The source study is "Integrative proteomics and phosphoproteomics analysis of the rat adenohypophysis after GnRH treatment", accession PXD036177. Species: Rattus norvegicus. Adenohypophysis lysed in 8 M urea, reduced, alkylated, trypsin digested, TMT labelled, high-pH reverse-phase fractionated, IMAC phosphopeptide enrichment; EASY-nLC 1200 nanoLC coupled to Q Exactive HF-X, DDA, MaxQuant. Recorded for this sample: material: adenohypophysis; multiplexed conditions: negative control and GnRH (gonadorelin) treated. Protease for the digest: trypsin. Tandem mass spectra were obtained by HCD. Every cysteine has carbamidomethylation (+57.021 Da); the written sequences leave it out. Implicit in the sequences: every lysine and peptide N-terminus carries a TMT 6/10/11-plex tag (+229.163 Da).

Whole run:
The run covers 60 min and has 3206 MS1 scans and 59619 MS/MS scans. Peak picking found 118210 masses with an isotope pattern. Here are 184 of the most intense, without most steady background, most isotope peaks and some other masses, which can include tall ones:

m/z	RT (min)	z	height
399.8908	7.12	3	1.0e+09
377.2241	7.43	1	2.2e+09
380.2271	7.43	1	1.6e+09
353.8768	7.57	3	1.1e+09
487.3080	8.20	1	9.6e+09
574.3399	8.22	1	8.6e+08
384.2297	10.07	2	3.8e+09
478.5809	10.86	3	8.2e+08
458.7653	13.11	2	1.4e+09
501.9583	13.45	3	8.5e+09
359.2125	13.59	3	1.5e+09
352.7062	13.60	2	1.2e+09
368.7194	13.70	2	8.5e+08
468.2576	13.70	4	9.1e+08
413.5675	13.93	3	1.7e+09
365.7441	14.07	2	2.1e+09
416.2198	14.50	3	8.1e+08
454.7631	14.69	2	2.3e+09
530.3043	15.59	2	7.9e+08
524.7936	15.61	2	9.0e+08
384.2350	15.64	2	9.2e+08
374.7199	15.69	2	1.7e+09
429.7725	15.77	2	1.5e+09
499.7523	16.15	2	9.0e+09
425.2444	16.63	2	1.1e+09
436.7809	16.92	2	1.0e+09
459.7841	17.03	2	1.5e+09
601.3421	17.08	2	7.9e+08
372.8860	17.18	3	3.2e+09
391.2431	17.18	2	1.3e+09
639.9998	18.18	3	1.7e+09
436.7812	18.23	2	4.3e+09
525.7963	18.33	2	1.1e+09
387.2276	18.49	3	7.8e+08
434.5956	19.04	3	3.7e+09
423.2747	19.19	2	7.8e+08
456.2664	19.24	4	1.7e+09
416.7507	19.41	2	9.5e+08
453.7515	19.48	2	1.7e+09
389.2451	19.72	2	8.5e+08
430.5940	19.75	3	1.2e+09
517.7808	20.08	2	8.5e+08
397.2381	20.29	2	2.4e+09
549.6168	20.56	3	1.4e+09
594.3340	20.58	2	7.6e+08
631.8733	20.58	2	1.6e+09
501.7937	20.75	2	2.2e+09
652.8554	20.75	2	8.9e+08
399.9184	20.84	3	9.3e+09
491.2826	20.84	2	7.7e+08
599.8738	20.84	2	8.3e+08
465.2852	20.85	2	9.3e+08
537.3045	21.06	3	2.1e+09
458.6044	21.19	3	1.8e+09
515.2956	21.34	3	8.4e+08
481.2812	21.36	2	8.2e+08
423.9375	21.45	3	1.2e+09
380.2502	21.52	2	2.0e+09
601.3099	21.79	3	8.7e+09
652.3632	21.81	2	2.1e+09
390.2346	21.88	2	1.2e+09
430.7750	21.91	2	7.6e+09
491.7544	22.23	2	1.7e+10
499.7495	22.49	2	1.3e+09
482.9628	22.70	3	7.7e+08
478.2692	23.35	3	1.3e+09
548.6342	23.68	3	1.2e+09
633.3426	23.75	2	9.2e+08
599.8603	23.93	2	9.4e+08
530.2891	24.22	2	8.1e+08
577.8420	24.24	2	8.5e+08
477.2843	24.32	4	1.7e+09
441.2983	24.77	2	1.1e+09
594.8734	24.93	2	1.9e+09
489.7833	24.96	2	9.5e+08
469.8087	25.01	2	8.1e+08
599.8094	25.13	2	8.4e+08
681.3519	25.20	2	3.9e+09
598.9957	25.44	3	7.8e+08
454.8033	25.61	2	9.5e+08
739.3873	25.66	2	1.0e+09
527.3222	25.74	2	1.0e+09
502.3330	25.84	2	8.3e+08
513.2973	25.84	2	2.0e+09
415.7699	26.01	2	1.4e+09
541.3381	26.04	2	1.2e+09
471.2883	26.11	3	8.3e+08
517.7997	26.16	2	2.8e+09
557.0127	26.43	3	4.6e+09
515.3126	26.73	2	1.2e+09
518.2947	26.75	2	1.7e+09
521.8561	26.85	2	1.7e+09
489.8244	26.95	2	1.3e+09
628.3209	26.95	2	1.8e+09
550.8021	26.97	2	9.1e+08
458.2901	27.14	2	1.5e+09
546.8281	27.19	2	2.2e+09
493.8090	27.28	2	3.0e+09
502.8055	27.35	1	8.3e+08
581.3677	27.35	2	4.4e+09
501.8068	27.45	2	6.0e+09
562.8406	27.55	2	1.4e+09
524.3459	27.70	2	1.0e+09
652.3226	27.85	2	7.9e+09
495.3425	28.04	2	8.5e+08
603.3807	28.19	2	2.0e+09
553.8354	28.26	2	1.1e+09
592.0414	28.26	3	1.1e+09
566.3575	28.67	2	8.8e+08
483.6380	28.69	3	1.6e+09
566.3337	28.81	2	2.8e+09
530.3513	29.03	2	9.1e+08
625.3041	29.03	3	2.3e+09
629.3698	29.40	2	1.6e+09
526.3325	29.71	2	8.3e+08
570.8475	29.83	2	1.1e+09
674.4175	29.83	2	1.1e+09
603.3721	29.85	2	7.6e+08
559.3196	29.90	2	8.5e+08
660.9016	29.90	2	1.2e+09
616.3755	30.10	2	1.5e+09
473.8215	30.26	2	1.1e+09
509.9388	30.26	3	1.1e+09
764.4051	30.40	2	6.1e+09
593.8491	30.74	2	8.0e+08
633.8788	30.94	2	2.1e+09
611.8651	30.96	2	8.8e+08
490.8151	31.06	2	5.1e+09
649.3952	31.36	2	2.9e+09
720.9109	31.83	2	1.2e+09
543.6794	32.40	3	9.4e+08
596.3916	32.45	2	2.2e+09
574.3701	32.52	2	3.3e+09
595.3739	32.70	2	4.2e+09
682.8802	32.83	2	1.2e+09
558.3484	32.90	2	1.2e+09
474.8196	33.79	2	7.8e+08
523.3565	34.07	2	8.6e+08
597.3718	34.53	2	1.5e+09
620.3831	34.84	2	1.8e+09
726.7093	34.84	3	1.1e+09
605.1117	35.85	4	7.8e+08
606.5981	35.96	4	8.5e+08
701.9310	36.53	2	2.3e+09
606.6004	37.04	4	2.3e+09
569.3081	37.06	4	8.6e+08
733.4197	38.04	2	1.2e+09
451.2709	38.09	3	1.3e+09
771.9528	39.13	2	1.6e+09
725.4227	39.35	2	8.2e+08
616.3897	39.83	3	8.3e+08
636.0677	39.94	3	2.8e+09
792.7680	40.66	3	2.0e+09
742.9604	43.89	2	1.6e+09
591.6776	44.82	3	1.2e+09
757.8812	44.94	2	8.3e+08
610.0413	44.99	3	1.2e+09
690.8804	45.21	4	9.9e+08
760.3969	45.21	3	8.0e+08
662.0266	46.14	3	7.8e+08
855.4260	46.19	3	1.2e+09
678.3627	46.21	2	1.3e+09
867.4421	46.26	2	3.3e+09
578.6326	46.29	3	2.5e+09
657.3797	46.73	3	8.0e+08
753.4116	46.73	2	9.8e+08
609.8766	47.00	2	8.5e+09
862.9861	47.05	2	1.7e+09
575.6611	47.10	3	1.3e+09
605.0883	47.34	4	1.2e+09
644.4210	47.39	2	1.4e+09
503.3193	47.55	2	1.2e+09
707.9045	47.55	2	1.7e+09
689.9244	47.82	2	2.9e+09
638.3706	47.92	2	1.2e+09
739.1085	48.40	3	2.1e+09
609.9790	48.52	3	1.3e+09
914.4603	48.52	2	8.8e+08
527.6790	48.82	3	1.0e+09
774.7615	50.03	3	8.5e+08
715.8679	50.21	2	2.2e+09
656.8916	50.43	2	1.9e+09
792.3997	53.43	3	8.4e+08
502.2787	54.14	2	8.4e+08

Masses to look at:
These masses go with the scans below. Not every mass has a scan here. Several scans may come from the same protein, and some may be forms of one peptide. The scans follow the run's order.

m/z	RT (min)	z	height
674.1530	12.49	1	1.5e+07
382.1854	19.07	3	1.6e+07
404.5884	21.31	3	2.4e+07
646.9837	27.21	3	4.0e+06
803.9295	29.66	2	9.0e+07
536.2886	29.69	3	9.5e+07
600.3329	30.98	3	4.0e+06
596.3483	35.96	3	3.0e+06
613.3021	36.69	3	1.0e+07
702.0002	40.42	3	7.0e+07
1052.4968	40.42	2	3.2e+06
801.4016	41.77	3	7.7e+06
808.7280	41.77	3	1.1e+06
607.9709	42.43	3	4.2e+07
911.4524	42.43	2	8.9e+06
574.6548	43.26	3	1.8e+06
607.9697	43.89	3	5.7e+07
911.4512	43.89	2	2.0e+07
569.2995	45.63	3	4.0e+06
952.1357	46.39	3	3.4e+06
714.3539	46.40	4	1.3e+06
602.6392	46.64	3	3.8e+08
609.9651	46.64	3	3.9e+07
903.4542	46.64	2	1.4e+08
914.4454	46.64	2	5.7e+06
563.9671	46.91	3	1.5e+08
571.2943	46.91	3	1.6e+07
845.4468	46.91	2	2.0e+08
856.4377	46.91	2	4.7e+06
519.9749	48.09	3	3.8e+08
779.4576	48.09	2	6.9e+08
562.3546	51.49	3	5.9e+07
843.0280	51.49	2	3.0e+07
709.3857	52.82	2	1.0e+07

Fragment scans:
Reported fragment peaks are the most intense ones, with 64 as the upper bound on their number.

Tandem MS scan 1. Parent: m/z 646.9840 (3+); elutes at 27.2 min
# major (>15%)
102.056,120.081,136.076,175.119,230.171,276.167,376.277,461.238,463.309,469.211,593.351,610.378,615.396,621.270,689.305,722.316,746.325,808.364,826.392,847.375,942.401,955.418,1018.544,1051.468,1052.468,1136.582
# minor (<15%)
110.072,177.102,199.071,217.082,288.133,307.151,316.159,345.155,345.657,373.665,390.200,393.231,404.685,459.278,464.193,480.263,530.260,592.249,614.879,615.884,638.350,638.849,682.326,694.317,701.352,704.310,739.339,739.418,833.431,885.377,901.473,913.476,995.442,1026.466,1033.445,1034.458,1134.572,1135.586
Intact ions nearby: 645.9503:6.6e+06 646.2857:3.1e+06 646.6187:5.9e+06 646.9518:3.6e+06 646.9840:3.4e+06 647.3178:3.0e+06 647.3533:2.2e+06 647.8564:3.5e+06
Identified fragments: 376.277 (y1 +K); 463.309 (y2 +S); 610.378 (y3 +F); 739.418 (y4 +E); 913.476 (y6 +SS); 480.263 (b2 +SY); 682.326 (b4 +SD); 739.339 (b5 +G); 826.392 (b6 +S); 955.418 (b7 +E); 1026.466 (b8 +A); 593.351 (y3-NH3); 808.364 (b6-H2O); 102.056 (imm. E); 120.081 (imm. F); 136.076 (imm. Y); 230.171 (whole tag)
Proposed sequence: SYSDGSEASSEFSK, probability 99%
Apparently also in the isolation window: CACTYGFTGPQCER, charge 3, m/z 645.95; its peaks: 175.119 (y1); 461.238 (b2); 464.193 (y3); 592.249 (y4); 621.270 (b3); 689.305 (y5); 722.316 (b4); 746.325 (y6); 847.375 (y7); 885.377 (b5); 942.401 (b6); 1051.468 (y9)

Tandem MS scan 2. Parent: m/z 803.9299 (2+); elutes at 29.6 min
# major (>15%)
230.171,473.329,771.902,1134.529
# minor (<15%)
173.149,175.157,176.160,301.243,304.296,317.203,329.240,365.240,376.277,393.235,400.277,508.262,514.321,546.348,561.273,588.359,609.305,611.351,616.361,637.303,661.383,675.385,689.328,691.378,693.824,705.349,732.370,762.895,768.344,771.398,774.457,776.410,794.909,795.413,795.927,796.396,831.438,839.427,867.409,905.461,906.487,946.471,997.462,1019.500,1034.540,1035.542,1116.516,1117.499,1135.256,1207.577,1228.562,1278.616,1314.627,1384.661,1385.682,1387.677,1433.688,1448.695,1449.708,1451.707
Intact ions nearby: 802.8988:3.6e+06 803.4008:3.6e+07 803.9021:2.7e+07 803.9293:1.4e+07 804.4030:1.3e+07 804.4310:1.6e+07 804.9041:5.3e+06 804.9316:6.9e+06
Identified fragments: 376.277 (y1 +K); 473.329 (y2 +P); 588.359 (y3 +D); 831.438 (y5 +EN); 946.471 (y6 +D); 1207.577 (y8 +NF); 1278.616 (y9 +A); 329.240 (b1 +V); 400.277 (b2 +A); 514.321 (b3 +N); 661.383 (b4 +F); 776.410 (b5 +D); 905.461 (b6 +E); 1019.500 (b7 +N); 1134.529 (b8 +D); 1116.516 (b8-H2O); 1117.499 (b8-NH3); 301.243 (a1); 795.413 (parent-NH3^2); 230.171 (whole tag)
Proposed sequence: VANFDENDPK, probability 99%

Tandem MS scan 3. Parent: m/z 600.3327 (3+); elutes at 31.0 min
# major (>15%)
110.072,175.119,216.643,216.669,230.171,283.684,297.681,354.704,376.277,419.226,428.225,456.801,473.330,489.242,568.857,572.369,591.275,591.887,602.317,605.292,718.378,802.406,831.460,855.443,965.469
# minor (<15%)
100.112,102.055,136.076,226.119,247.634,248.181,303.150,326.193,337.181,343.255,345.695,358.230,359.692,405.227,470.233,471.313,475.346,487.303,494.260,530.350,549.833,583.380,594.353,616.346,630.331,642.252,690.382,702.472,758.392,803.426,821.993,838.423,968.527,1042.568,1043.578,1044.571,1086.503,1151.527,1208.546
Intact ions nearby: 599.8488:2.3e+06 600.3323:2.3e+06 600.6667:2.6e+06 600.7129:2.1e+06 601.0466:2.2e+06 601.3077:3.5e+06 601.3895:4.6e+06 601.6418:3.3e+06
Identified fragments: 175.119 (y1 +R); 630.331 (y5); 758.392 (y6 +Q); 855.443 (y7 +P); 428.225 (y7^2); 968.527 (y8 +I); 605.292 (b3 +SCQ); 718.378 (b4 +I); 831.460 (b5 +I); 838.423 (y7-NH3); 690.382 (a4); 470.233 (int(QNQV)); 230.171 (whole tag)
Proposed sequence: SCQIIIPQNQVNR, probability 99%

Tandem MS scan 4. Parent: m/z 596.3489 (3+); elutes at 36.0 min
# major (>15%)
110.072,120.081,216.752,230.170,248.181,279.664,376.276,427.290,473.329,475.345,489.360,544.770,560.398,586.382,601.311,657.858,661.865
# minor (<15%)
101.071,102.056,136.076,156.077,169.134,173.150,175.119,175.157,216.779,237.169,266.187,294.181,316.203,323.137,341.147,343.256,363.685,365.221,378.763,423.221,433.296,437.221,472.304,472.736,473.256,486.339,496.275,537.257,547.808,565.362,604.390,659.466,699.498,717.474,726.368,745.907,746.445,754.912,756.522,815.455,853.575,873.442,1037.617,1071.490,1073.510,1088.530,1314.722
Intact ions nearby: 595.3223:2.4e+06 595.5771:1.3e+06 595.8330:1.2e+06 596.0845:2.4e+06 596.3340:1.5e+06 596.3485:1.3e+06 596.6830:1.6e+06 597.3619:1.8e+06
Identified fragments: 376.276 (y1 +K); 473.329 (y2 +P); 237.169 (y2^2); 699.498 (y4 +LI); 279.664 (b3^2 +GRD); 1088.530 (b7); 544.770 (b7^2); 601.311 (b8^2 +L); 657.858 (b9^2 +I); 230.170 (whole tag)
Proposed sequence: GRDW[Oxidation]NVDLIPK, probability 25% / anything else, probability 75%

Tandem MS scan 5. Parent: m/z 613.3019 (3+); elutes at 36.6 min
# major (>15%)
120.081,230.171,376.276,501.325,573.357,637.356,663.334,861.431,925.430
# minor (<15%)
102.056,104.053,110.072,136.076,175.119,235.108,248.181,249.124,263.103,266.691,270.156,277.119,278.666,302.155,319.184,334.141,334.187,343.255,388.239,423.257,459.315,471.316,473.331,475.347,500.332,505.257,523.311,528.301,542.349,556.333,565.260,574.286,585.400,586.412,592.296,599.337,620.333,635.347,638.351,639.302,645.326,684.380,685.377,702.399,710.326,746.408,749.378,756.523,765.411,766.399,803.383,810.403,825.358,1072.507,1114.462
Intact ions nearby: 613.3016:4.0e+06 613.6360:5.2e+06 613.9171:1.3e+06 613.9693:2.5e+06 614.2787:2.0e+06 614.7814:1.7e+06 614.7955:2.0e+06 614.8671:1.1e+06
Identified fragments: 376.276 (y1 +K); 523.311 (y2 +M[Oxidation]); 637.356 (y3 +N); 319.184 (y3^2); 766.399 (y4 +E); 592.296 (b4); 663.334 (b5 +A); 810.403 (b6 +F); 925.430 (b7 +D); 1072.507 (b8 +F); 459.315 (y2-CH4SO); 573.357 (y3-CH4SO); 620.333 (y3-NH3); 702.399 (y4-CH4SO); 749.378 (y4-NH3); 528.301 (b4-CH4SO); 574.286 (b4-H2O); 599.337 (b5-CH4SO); 645.326 (b5-H2O); 746.408 (b6-CH4SO); 861.431 (b7-CH4SO); 235.108 (int(FD-CO)); 249.124 (int(FE-CO)); 263.103 (int(FD)); 277.119 (int(FE)); 334.141 (int(AFD)); 102.056 (imm. E); 104.053 (imm. M); 120.081 (imm. F); 230.171 (whole tag)
Proposed sequence: M[Oxidation]AGSAFDFENM[Oxidation]K, probability 99%

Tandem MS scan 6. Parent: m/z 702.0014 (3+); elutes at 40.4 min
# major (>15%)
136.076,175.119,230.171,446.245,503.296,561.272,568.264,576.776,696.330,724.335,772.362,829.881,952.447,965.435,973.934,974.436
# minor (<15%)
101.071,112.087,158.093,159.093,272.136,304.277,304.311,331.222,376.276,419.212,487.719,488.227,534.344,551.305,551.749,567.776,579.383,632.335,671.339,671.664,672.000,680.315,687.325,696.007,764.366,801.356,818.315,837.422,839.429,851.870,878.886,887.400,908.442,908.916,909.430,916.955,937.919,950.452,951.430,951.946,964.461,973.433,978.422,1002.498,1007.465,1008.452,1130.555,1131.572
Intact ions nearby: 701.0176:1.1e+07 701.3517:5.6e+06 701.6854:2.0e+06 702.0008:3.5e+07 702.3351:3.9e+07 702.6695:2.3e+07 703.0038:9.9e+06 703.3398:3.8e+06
Identified fragments: 175.119 (y1 +R); 503.296 (y4 +TIN); 632.335 (y5 +E); 1002.498 (y8 +PCL); 1130.555 (y9 +Q); 772.362 (y12^2 +YLD[Cation:Na]); 829.881 (y13^2 +D); 887.400 (y14^2 +D); 331.222 (b1 +T); 446.245 (b2 +D); 561.272 (b3 +D); 724.335 (b4 +Y); 837.422 (b5 +L); 974.436 (b6 +D[Cation:Na]); 158.093 (y1-NH3); 272.136 (y2-NH3); 878.886 (y14-NH3^2); 696.007 (parent-H2O^3); 696.330 (parent-NH3^3); 101.071 (imm. Q); 112.087 (imm. R-NH3); 136.076 (imm. Y); 230.171 (whole tag)
Proposed sequence: TDDYLDQPCLETINR and a sodium ion in place of a proton (+21.982 Da), position not fixed by the fragments, probability 90%

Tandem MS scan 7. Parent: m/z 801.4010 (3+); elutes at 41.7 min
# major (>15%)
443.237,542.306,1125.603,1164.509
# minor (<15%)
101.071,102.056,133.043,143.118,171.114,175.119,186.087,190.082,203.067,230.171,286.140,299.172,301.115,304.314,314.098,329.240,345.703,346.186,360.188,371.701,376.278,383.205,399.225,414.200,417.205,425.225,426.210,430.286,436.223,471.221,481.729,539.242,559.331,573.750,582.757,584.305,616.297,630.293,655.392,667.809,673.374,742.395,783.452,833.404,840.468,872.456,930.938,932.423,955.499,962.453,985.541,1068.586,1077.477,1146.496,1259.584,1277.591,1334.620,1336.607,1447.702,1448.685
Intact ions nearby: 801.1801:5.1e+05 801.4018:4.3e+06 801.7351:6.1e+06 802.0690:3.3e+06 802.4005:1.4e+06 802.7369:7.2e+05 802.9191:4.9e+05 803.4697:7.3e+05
Identified fragments: 175.119 (y1 +R); 346.186 (y3 +GN); 443.237 (y4 +P); 542.306 (y5 +V); 655.392 (y6 +L); 783.452 (y7 +Q); 840.468 (y8 +G); 955.499 (y9 +D); 1068.586 (y10 +L); 1125.603 (y11 +G); 329.240 (b1 +V); 430.286 (b2 +T); 559.331 (b3 +E); 673.374 (b4 +N); 833.404 (b5 +C); 962.453 (b6 +E); 1077.477 (b7 +D); 1164.509 (b8 +S); 1277.591 (b9 +I); 1334.620 (b10 +G); 1447.702 (b11 +L); 425.225 (y4-H2O); 426.210 (y4-NH3); 1146.496 (b8-H2O); 1259.584 (b9-H2O); 143.118 (int(IG-CO)); 171.114 (int(IG)); 186.087 (int(GQ)); 203.067 (int(DS)); 286.140 (int(GLD)); 299.172 (int(GQL)); 301.115 (int(DGQ)); 399.225 (int(IGLD)); 414.200 (int(LDGQ)); 101.071 (imm. Q); 102.056 (imm. E); 133.043 (imm. C(cam)); 230.171 (whole tag)
Proposed sequence: VTENCEDSIGLDGQLVPGNR, probability 99%

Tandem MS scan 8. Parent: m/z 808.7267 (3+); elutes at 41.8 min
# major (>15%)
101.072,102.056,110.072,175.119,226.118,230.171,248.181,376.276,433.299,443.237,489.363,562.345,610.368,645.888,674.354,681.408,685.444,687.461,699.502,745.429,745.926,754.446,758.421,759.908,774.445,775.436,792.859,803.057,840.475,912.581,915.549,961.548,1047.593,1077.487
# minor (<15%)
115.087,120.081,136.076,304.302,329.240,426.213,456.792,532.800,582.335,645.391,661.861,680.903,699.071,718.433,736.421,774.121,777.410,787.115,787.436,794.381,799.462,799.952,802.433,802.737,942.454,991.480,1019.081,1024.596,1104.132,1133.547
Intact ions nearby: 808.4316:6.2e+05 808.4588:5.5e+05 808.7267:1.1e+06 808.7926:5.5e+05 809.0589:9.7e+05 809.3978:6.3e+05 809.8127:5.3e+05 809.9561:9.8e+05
Identified fragments: 175.119 (y1 +R); 443.237 (y4 +PGN); 840.475 (y8); 674.354 (y13^2); 329.240 (b1 +V); 426.213 (y4-NH3); 803.057 (parent-NH3^3); 101.072 (imm. Q); 102.056 (imm. E); 230.171 (whole tag)
Proposed sequence: VTENCEDSIGLDGQLVPGNR + a sodium ion in place of a proton (+21.982 Da) (site open), probability 40% / anything else, probability 60%

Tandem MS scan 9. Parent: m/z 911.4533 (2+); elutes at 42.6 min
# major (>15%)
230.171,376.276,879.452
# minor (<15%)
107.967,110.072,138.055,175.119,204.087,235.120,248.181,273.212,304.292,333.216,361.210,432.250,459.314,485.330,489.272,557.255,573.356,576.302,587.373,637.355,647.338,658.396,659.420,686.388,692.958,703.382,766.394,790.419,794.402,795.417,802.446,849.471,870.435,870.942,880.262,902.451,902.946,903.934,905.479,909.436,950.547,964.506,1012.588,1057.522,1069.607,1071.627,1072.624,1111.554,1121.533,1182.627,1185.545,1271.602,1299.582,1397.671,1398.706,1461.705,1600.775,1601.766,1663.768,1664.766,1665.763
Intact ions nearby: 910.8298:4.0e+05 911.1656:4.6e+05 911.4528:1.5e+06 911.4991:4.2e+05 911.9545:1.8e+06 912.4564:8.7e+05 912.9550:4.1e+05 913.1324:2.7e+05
Against scan 5, the neutral mass is about 15.99 Da lighter. Recurring here: that scan's y1, y3 and y4. Shifted by that mass: that scan's b4 to 576.302, b5 to 647.338, b6 to 794.402, b7 to 909.436.
Identified fragments: 376.276 (y1 +K); 637.355 (y3 +NM[Oxidation]); 766.394 (y4 +E); 1461.705 (y11); 361.210 (b1 +M); 432.250 (b2 +A); 489.272 (b3 +G); 576.302 (b4 +S); 647.338 (b5 +A); 794.402 (b6 +F); 909.436 (b7 +D); 1185.545 (b9 +FE); 1299.582 (b10 +N); 459.314 (y2-CH4SO); 573.356 (y3-CH4SO); 849.471 (y5-CH4SO); 333.216 (a1); 879.452 (parent-CH4SO^2); 902.451 (parent-H2O^2); 902.946 (parent-NH3^2); 230.171 (whole tag)
Proposed sequence: MAGSAFDFENM[Oxidation]K, probability 99%

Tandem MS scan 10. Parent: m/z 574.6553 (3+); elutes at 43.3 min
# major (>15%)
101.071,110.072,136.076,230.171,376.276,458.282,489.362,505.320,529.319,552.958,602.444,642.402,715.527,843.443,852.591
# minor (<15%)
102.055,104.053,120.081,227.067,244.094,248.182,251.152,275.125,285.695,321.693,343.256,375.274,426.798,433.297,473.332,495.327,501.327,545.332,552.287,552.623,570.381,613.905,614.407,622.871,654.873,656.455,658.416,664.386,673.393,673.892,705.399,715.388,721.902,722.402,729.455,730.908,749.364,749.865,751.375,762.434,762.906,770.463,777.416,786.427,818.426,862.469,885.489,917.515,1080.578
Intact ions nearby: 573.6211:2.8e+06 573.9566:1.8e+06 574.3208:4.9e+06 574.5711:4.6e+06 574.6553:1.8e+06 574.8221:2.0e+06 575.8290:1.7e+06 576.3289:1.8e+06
Identified fragments: 376.276 (y1 +K); 505.320 (y2 +E); 321.693 (y3^2 +H); 862.469 (y5 +GY); 545.332 (b3 +ALM); 658.416 (b4 +L); 729.455 (b5 +A); 917.515 (b7 +MG); 1080.578 (b8 +Y); 102.055 (imm. E); 104.053 (imm. M); 110.072 (imm. H); 136.076 (imm. Y); 230.171 (whole tag)
Proposed sequence: ALMLAMGYHEK, probability 98%

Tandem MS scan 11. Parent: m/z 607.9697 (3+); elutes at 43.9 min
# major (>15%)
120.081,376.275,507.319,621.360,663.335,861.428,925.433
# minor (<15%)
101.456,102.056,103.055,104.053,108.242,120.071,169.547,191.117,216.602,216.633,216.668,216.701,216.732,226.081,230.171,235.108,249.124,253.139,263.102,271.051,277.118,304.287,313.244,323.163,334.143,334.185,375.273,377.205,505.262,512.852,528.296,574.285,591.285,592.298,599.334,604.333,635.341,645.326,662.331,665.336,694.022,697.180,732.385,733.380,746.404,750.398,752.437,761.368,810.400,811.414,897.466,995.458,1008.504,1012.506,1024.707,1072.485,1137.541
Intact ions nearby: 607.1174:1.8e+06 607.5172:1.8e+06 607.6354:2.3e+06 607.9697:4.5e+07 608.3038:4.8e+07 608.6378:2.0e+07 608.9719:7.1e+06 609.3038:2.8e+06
Relative to scan 5, the neutral mass is about 16.00 Da lighter. Recurring here: that scan's b4, b5, b6, b7, b8 and y1. Moved by the same mass: that scan's y2 to 507.319, y3 to 621.360, y4 to 750.398.
Identified fragments: 376.275 (y1 +K); 507.319 (y2 +M); 621.360 (y3 +N); 750.398 (y4 +E); 897.466 (y5 +F); 1012.506 (y6 +D); 377.205 (b1 +M[Oxidation]); 505.262 (b3 +AG); 592.298 (b4 +S); 663.335 (b5 +A); 810.400 (b6 +F); 925.433 (b7 +D); 1072.485 (b8 +F); 604.333 (y3-NH3); 732.385 (y4-H2O); 733.380 (y4-NH3); 995.458 (y6-NH3); 528.296 (b4-CH4SO); 574.285 (b4-H2O); 599.334 (b5-CH4SO); 645.326 (b5-H2O); 746.404 (b6-CH4SO); 861.428 (b7-CH4SO); 1008.504 (b8-CH4SO); 1137.541 (b9-CH4SO); 635.341 (a5); 235.108 (int(FD-CO)); 249.124 (int(FE-CO)); 263.102 (int(FD)); 277.118 (int(FE)); 102.056 (imm. E); 104.053 (imm. M); 120.081 (imm. F); 230.171 (whole tag)
Proposed sequence: M[Oxidation]AGSAFDFENMK, probability 99%

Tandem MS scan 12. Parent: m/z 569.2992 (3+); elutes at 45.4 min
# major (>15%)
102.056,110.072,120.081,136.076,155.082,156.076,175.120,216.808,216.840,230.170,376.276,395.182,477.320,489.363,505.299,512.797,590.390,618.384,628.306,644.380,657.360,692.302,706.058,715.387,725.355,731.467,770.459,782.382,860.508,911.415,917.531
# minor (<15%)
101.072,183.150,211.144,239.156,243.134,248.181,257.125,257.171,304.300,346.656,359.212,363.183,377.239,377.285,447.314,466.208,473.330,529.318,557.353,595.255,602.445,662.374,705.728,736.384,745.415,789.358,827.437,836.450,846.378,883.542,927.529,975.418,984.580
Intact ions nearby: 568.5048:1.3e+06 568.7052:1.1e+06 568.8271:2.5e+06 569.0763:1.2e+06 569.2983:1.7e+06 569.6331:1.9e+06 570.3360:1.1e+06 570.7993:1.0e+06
Identified fragments: 175.120 (y1 +R); 466.208 (y4 +SM[Oxidation]G); 595.255 (y5 +E); 692.302 (y6 +P); 346.656 (y6^2); 789.358 (y7 +P); 395.182 (y7^2); 846.378 (y8 +G); 975.418 (y9 +E); 377.239 (b1 +F); 505.299 (b2 +Q); 618.384 (b3 +L); 731.467 (b4 +L); 860.508 (b5 +E); 917.531 (b6 +G); 628.306 (y6-CH4SO); 725.355 (y7-CH4SO); 363.183 (y7-CH4SO^2); 782.382 (y8-CH4SO); 590.390 (a3); 101.072 (imm. Q); 102.056 (imm. E); 120.081 (imm. F); 230.170 (whole tag)
Proposed sequence: FQLLEGPPESM[Oxidation]GR, probability 99%

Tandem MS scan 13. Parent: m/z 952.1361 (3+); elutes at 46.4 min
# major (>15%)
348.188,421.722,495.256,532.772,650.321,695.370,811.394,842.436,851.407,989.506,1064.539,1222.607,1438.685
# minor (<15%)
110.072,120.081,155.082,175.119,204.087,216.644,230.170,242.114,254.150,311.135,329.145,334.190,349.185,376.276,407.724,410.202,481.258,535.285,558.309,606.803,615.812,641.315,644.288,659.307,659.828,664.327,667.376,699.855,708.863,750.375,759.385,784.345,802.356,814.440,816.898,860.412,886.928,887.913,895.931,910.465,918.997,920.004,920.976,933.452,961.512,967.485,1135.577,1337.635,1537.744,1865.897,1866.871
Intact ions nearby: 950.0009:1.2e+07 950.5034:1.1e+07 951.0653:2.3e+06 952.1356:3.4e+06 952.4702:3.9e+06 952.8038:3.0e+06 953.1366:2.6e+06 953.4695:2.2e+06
Identified fragments: 175.119 (y1 +R); 349.185 (y3 +SS); 535.285 (y5 +SV); 664.327 (y6 +E); 811.394 (y7 +F); 910.465 (y8 +V); 967.485 (y9 +G); 1064.539 (y10 +P); 532.772 (y10^2); 1135.577 (y11 +A); 1222.607 (y12 +S); 1337.635 (y13 +D); 1438.685 (y14 +T); 1537.744 (y15 +V); 1865.897 (y19); 933.452 (y19^2); 558.309 (b3 +DVN); 695.370 (b4 +H); 348.188 (b4^2); 842.436 (b5 +F); 421.722 (b5^2); 989.506 (b6 +F); 495.256 (b6^2); 615.812 (b9^2 +PGS); 708.863 (b11^2 +SV); 759.385 (b12^2 +T); 816.898 (b13^2 +D); 860.412 (b14^2 +S); 895.931 (b15^2 +A); 606.803 (b9-H2O^2); 650.321 (b10-H2O^2); 699.855 (b11-H2O^2); 750.375 (b12-H2O^2); 851.407 (b14-H2O^2); 886.928 (b15-H2O^2); 667.376 (a4); 814.440 (a5); 961.512 (a6); 155.082 (int(PG)); 242.114 (int(PGS)); 254.150 (int(PGV)); 329.145 (int(PGSS)); 110.072 (imm. H); 120.081 (imm. F); 230.170 (whole tag)
Proposed sequence: DVNHFFPGSSVTDSAPGVFESVSSR, probability 99%

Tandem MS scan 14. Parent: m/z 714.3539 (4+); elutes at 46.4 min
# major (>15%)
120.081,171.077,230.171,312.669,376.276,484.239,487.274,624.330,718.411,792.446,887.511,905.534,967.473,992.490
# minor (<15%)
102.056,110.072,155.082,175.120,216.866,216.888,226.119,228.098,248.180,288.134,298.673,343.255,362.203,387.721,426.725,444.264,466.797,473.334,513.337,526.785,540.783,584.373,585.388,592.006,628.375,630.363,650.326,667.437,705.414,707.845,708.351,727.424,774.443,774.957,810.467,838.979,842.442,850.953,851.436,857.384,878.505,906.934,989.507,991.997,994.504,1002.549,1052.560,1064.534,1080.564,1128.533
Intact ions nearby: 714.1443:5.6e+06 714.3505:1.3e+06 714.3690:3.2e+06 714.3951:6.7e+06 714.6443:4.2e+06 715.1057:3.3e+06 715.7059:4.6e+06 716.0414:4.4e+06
The same neutral mass as scan 13, in a different charge state and at about the same time. Recurring here: that scan's b5, b6, y1, y9 and y10.
Identified fragments: 175.120 (y1 +R); 967.473 (y9); 484.239 (y9^2); 1064.534 (y10 +P); 444.264 (b2 +DV); 842.442 (b5 +NHF); 989.507 (b6 +F); 650.326 (b10-H2O^2); 226.119 (int(APG)); 102.056 (imm. E); 110.072 (imm. H); 120.081 (imm. F); 230.171 (whole tag)
Proposed sequence: DVNHFFPGSSVTDSAPGVFESVSSR, probability 90%

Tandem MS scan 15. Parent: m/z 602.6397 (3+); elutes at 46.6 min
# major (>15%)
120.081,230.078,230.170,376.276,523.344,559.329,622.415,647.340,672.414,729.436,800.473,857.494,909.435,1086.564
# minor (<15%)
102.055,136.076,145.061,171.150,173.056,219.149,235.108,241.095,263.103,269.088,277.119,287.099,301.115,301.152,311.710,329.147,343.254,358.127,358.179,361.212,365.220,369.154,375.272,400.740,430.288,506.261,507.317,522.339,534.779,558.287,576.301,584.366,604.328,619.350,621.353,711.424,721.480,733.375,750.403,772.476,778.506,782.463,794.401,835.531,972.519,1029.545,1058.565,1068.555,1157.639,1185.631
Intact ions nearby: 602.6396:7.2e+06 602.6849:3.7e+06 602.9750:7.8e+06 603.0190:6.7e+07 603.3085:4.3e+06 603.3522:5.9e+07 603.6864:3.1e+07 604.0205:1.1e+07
Compared with scan 11, the neutral mass is about 15.99 Da lighter. Shared peaks include scan 11's y1, y2 and y4. Moved by the same mass: that scan's b1 to 361.212, b4 to 576.301, b5 to 647.340, b6 to 794.401, b7 to 909.435.
Identified fragments: 376.276 (y1 +K); 507.317 (y2 +M); 750.403 (y4 +EN); 361.212 (b1 +M); 576.301 (b4 +AGS); 647.340 (b5 +A); 794.401 (b6 +F); 909.435 (b7 +D); 604.328 (y3-NH3); 733.375 (y4-NH3); 558.287 (b4-H2O); 102.055 (imm. E); 120.081 (imm. F); 230.170 (whole tag)
Proposed sequence: MAGSAFDFENMK, probability 99%

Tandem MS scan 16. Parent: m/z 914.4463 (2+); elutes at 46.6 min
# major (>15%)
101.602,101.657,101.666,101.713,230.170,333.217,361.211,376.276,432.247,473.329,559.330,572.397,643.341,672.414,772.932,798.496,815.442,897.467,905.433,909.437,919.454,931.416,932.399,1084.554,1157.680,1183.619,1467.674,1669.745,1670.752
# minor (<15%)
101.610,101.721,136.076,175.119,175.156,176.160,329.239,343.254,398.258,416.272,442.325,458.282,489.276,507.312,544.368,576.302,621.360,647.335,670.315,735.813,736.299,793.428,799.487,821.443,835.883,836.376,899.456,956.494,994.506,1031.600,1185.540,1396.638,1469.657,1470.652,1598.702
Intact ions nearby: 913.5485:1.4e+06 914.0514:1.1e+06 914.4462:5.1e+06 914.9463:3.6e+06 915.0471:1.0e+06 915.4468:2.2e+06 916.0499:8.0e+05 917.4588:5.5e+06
Compared with scan 15, the neutral mass is about 21.98 Da heavier. Recurring here: that scan's b1, b4, b5, y1 and y2. Moved by the same mass: that scan's b7 to 931.416.
Identified fragments: 376.276 (y1 +K); 507.312 (y2 +M); 621.360 (y3 +N); 897.467 (y5 +FE); 670.315 (y9^2); 1396.638 (y10 +G); 1467.674 (y11 +A); 361.211 (b1 +M); 432.247 (b2 +A); 576.302 (b4 +GS); 647.335 (b5 +A); 931.416 (b7 +FD[Cation:Na]); 333.217 (a1); 905.433 (parent-H2O^2); 230.170 (whole tag)
Proposed sequence: MAGSAFDFENMK with a sodium ion in place of a proton (+21.982 Da); the site is not settled, probability 90%

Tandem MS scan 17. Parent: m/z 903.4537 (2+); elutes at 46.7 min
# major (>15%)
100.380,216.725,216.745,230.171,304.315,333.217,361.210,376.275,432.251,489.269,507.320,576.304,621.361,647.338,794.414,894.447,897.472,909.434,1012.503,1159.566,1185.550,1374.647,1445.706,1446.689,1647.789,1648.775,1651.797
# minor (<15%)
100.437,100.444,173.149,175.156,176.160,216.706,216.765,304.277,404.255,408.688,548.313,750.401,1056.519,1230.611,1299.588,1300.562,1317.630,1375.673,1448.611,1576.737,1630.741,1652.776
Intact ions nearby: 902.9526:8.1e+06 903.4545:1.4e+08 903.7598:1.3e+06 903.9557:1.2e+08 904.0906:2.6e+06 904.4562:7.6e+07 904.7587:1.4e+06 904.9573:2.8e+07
The same neutral mass as scan 15, at another charge and at about the same time. The peaks in common include that scan's b1, b4, b5, b6, b7, y1, y2 and y4.
Identified fragments: 376.275 (y1 +K); 507.320 (y2 +M); 621.361 (y3 +N); 750.401 (y4 +E); 897.472 (y5 +F); 1012.503 (y6 +D); 1159.566 (y7 +F); 1230.611 (y8 +A); 1317.630 (y9 +S); 1374.647 (y10 +G); 1445.706 (y11 +A); 361.210 (b1 +M); 432.251 (b2 +A); 489.269 (b3 +G); 576.304 (b4 +S); 647.338 (b5 +A); 794.414 (b6 +F); 909.434 (b7 +D); 1056.519 (b8 +F); 1185.550 (b9 +E); 1299.588 (b10 +N); 333.217 (a1); 404.255 (a2); 894.447 (parent-H2O^2); 230.171 (whole tag)
Proposed sequence: MAGSAFDFENMK, probability 99%

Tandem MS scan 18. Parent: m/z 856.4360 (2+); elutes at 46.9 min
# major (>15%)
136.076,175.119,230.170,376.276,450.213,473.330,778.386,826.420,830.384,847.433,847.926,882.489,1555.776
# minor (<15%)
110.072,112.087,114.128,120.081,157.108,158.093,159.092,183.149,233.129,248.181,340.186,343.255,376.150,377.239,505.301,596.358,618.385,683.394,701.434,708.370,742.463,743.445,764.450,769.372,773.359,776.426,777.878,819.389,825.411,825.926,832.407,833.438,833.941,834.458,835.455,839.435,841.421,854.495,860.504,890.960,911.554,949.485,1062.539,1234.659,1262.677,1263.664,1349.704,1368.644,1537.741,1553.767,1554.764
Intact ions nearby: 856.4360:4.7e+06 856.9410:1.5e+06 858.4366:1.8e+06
Relative to scan 12, this peptide measures about 5.98 Da heavier. The peaks in common include scan 12's b1, b2, b3 and y1.
Identified fragments: 175.119 (y1 +R); 450.213 (y4 +SMG); 773.359 (y7 +PPE); 830.384 (y8 +G); 377.239 (b1 +F); 505.301 (b2 +Q); 618.385 (b3 +L); 882.489 (b5 +LE[Cation:Na]); 1262.677 (b9); 1349.704 (b10 +S); 1537.741 (b12 +MG); 157.108 (y1-H2O); 158.093 (y1-NH3); 854.495 (a5); 1234.659 (a9); 847.433 (parent-H2O^2); 847.926 (parent-NH3^2); 112.087 (imm. R-NH3); 120.081 (imm. F); 230.170 (whole tag)
Proposed sequence: FQLLEGPPESMGR with a sodium ion in place of a proton (+21.982 Da) (unlocalised), probability 90%

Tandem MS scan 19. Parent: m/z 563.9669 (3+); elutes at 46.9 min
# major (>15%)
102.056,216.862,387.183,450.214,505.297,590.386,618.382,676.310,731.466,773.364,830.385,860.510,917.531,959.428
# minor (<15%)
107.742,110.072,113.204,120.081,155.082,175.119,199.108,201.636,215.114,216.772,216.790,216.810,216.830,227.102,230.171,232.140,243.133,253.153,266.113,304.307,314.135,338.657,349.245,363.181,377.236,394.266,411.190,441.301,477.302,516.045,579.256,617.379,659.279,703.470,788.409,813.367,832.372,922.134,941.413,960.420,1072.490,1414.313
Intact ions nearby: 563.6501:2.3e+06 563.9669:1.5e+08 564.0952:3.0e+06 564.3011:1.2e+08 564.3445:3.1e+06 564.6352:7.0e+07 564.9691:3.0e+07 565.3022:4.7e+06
Relative to scan 12, the neutral mass is about 16.00 Da lighter. Recurring here: scan 12's b1, b2, b3, b4, b5, b6 and y1. Shifted by that mass, divided by the ion's charge: scan 12's y4 to 450.214, y5 to 579.256, y6 to 676.310, y6^2 to 338.657, y7 to 773.364.
Identified fragments: 175.119 (y1 +R); 232.140 (y2 +G); 363.181 (y3 +M); 450.214 (y4 +S); 579.256 (y5 +E); 676.310 (y6 +P); 338.657 (y6^2); 773.364 (y7 +P); 387.183 (y7^2); 830.385 (y8 +G); 959.428 (y9 +E); 377.236 (b1 +F); 505.297 (b2 +Q); 618.382 (b3 +L); 731.466 (b4 +L); 860.510 (b5 +E); 917.531 (b6 +G); 215.114 (y2-NH3); 659.279 (y6-NH3); 941.413 (y9-H2O); 349.245 (a1); 477.302 (a2); 590.386 (a3); 703.470 (a4); 155.082 (int(GP)); 199.108 (int(PE-CO)); 227.102 (int(PE)); 243.133 (int(LE)); 314.135 (int(PES)); 411.190 (int(PPES)); 102.056 (imm. E); 120.081 (imm. F); 230.171 (whole tag)
Proposed sequence: FQLLEGPPESMGR, probability 99%

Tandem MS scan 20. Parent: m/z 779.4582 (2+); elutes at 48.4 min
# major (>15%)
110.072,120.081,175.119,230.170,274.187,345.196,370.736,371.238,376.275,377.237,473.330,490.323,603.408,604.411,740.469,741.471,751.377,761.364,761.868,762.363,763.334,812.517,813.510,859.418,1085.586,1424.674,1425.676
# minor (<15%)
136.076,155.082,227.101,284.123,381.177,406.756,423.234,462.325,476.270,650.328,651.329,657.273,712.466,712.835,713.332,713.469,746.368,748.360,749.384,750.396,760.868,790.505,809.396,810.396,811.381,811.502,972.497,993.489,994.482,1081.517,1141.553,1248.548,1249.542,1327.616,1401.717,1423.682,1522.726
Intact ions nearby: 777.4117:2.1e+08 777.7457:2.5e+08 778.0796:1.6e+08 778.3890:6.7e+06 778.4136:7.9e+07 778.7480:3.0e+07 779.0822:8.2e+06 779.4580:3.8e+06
Identified fragments: 376.275 (y1 +K); 473.330 (y2 +P); 345.196 (b1 +D); 859.418 (b5); 972.497 (b6 +L); 1085.586 (b7 +I); 230.170 (whole tag)
Proposed sequence: DWNVDLIPK, probability 90%

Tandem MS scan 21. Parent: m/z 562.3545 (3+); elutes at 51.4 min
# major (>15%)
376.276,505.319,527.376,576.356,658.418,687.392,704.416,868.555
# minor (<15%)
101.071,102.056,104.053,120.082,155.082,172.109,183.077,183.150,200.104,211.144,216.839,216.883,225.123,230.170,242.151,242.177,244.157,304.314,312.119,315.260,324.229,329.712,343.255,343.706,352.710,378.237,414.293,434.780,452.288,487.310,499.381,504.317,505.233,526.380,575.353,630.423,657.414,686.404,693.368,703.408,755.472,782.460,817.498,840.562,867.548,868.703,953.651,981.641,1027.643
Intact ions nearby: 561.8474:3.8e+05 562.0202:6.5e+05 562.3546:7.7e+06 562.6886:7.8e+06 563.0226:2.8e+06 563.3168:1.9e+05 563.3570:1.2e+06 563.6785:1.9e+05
Identified fragments: 376.276 (y1 +K); 505.319 (y2 +E); 576.356 (y3 +A); 704.416 (y4 +Q); 352.710 (y4^2); 817.498 (y5 +L); 1027.643 (y7 +PL); 343.255 (b1 +I); 414.293 (b2 +A); 527.376 (b3 +L); 658.418 (b4 +M); 755.472 (b5 +P); 868.555 (b6 +L); 981.641 (b7 +L); 487.310 (y2-H2O); 244.157 (y2-H2O^2); 686.404 (y4-H2O); 687.392 (y4-NH3); 343.706 (y4-H2O^2); 315.260 (a1); 499.381 (a3); 630.423 (a4); 840.562 (a6); 953.651 (a7); 172.109 (int(QA-CO)); 183.150 (int(PL-CO)); 200.104 (int(QA)); 211.144 (int(PL)); 242.151 (int(LQ)); 324.229 (int(PLL)); 452.288 (int(PLLQ)); 101.071 (imm. Q); 102.056 (imm. E); 104.053 (imm. M); 230.170 (whole tag)
Proposed sequence: IALMPLLQAEK, probability 99%

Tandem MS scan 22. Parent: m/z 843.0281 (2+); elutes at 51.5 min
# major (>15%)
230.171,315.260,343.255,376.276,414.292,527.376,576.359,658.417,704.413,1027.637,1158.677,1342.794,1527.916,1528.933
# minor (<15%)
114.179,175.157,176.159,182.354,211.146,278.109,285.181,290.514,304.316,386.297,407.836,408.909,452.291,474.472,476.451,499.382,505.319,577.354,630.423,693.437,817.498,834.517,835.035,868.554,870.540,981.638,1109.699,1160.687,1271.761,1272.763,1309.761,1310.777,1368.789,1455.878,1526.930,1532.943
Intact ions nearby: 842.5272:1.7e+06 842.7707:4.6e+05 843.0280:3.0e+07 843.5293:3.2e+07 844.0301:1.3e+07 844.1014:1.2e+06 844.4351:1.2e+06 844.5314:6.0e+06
The same neutral mass as scan 21, at another charge and at about the same time. Shared peaks include that scan's b6, b7, y1, y2, y3, y4, y5 and y7.
Identified fragments: 376.276 (y1 +K); 505.319 (y2 +E); 576.359 (y3 +A); 704.413 (y4 +Q); 817.498 (y5 +L); 1027.637 (y7 +PL); 1158.677 (y8 +M); 1271.761 (y9 +L); 1342.794 (y10 +A); 343.255 (b1 +I); 414.292 (b2 +A); 527.376 (b3 +L); 658.417 (b4 +M); 868.554 (b6 +PL); 981.638 (b7 +L); 1109.699 (b8 +Q); 315.260 (a1); 386.297 (a2); 499.382 (a3); 630.423 (a4); 834.517 (parent-NH3^2); 211.146 (int(PL)); 452.291 (int(PLLQ)); 230.171 (whole tag); 1272.763 (y9 13C)
Proposed sequence: IALMPLLQAEK, probability 99%

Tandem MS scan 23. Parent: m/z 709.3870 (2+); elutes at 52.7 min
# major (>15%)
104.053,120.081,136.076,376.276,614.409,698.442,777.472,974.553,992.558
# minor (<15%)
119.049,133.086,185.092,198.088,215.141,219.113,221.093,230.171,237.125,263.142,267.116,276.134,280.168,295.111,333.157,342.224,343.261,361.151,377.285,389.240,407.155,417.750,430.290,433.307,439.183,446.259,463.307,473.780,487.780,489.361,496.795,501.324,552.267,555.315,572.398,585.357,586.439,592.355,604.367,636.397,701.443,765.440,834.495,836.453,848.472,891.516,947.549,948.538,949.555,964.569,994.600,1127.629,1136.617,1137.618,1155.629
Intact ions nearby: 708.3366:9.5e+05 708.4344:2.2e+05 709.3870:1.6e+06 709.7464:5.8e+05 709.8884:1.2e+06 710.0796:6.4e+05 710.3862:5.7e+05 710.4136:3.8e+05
Identified fragments: 263.142 (y2 +ML); 430.290 (b2 +LS); 501.324 (b3 +A); 614.409 (b4 +I); 777.472 (b5 +Y); 834.495 (b6 +G); 891.516 (b7 +G); 992.558 (b8 +T); 1155.629 (b9 +Y); 974.553 (b8-H2O); 1137.618 (b9-H2O); 964.569 (a8); 1127.629 (a9); 221.093 (int(YG)); 267.116 (int(YM-CO)); 295.111 (int(YM)); 104.053 (imm. M); 136.076 (imm. Y); 230.171 (whole tag)
Proposed sequence: LSAIYGGTYML, probability 99%

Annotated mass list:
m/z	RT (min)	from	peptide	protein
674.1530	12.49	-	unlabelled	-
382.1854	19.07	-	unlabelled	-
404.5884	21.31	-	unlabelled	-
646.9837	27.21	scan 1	SYSDGSEASSEFSK	Osbpl3
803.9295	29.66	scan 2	VANFDENDPK	Gdi1
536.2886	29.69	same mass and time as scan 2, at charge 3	VANFDENDPK	Gdi1
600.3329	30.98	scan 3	SCQIIIPQNQVNR	Gdi1 (or a close relative)
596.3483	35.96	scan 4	GRDW[Oxidation]NVDLIPK (only a guess)	Gdi1 (or a close relative), if the peptide is right
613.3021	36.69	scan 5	M[Oxidation]AGSAFDFENM[Oxidation]K	Gdi1
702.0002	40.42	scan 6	TDDYLDQPCLETINR with a sodium ion in place of a proton (+21.982 Da) (unlocalised)	Gdi1
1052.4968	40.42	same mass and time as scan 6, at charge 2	TDDYLDQPCLETINR, carrying a sodium ion in place of a proton (+21.982 Da) at an undetermined site	Gdi1
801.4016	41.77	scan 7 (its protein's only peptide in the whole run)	VTENCEDSIGLDGQLVPGNR	Arhgap36 (rests on one peptide)
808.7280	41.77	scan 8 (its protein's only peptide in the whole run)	VTENCEDSIGLDGQLVPGNR with a sodium ion in place of a proton (+21.982 Da); the site is not settled (only a guess)	Arhgap36, if the peptide is right (rests on one peptide)
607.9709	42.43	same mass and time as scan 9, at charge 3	MAGSAFDFENM[Oxidation]K	Gdi1
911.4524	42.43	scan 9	MAGSAFDFENM[Oxidation]K	Gdi1
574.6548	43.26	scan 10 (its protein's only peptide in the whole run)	ALMLAMGYHEK	Nub1 (rests on one peptide)
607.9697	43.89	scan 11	M[Oxidation]AGSAFDFENMK	Gdi1
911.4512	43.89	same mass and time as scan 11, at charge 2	M[Oxidation]AGSAFDFENMK	Gdi1
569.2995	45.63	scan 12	FQLLEGPPESM[Oxidation]GR	Gdi1
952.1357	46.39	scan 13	DVNHFFPGSSVTDSAPGVFESVSSR	Osbpl3
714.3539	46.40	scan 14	DVNHFFPGSSVTDSAPGVFESVSSR	Osbpl3
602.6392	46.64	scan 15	MAGSAFDFENMK	Gdi1
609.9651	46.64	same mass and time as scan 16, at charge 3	MAGSAFDFENMK with a sodium ion in place of a proton (+21.982 Da); the site is not settled	Gdi1
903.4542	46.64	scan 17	MAGSAFDFENMK	Gdi1
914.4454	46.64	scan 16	MAGSAFDFENMK + a sodium ion in place of a proton (+21.982 Da) (site open)	Gdi1
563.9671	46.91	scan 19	FQLLEGPPESMGR	Gdi1
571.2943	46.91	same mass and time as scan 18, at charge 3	FQLLEGPPESMGR plus a sodium ion in place of a proton (+21.982 Da), site not determined	Gdi1
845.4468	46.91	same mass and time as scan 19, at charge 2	FQLLEGPPESMGR	Gdi1
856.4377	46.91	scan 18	FQLLEGPPESMGR with a sodium ion in place of a proton (+21.982 Da) (unlocalised)	Gdi1
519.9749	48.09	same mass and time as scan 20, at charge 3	DWNVDLIPK	Gdi1 (or a close relative)
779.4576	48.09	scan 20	DWNVDLIPK	Gdi1 (or a close relative)
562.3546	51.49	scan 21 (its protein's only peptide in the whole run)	IALMPLLQAEK	Yjefn3 (rests on one peptide)
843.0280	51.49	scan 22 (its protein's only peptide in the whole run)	IALMPLLQAEK	Yjefn3 (rests on one peptide)
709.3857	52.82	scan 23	LSAIYGGTYML	Gdi1 (or a close relative)

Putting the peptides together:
- Scans 1, 13 and 14: 2 peptides of Oxysterol-binding protein (Osbpl3, D3ZHZ3). These scans cover residues 157-181 and 317-330 of its 886 residues.
- Scans 2, 3, 5, 6, 9, 11, 12, 15, 16, 17, 18, 19, 20 and 23: 7 peptides of Rab GDP dissociation inhibitor alpha (Gdi1, P50398). These scans cover residues 56-68, 71-79, 147-156, 194-208, 241-251, 316-328 and 424-435 of its 447 residues. 3 of the peptides could also come from a close relative. Scan 4 may belong here too.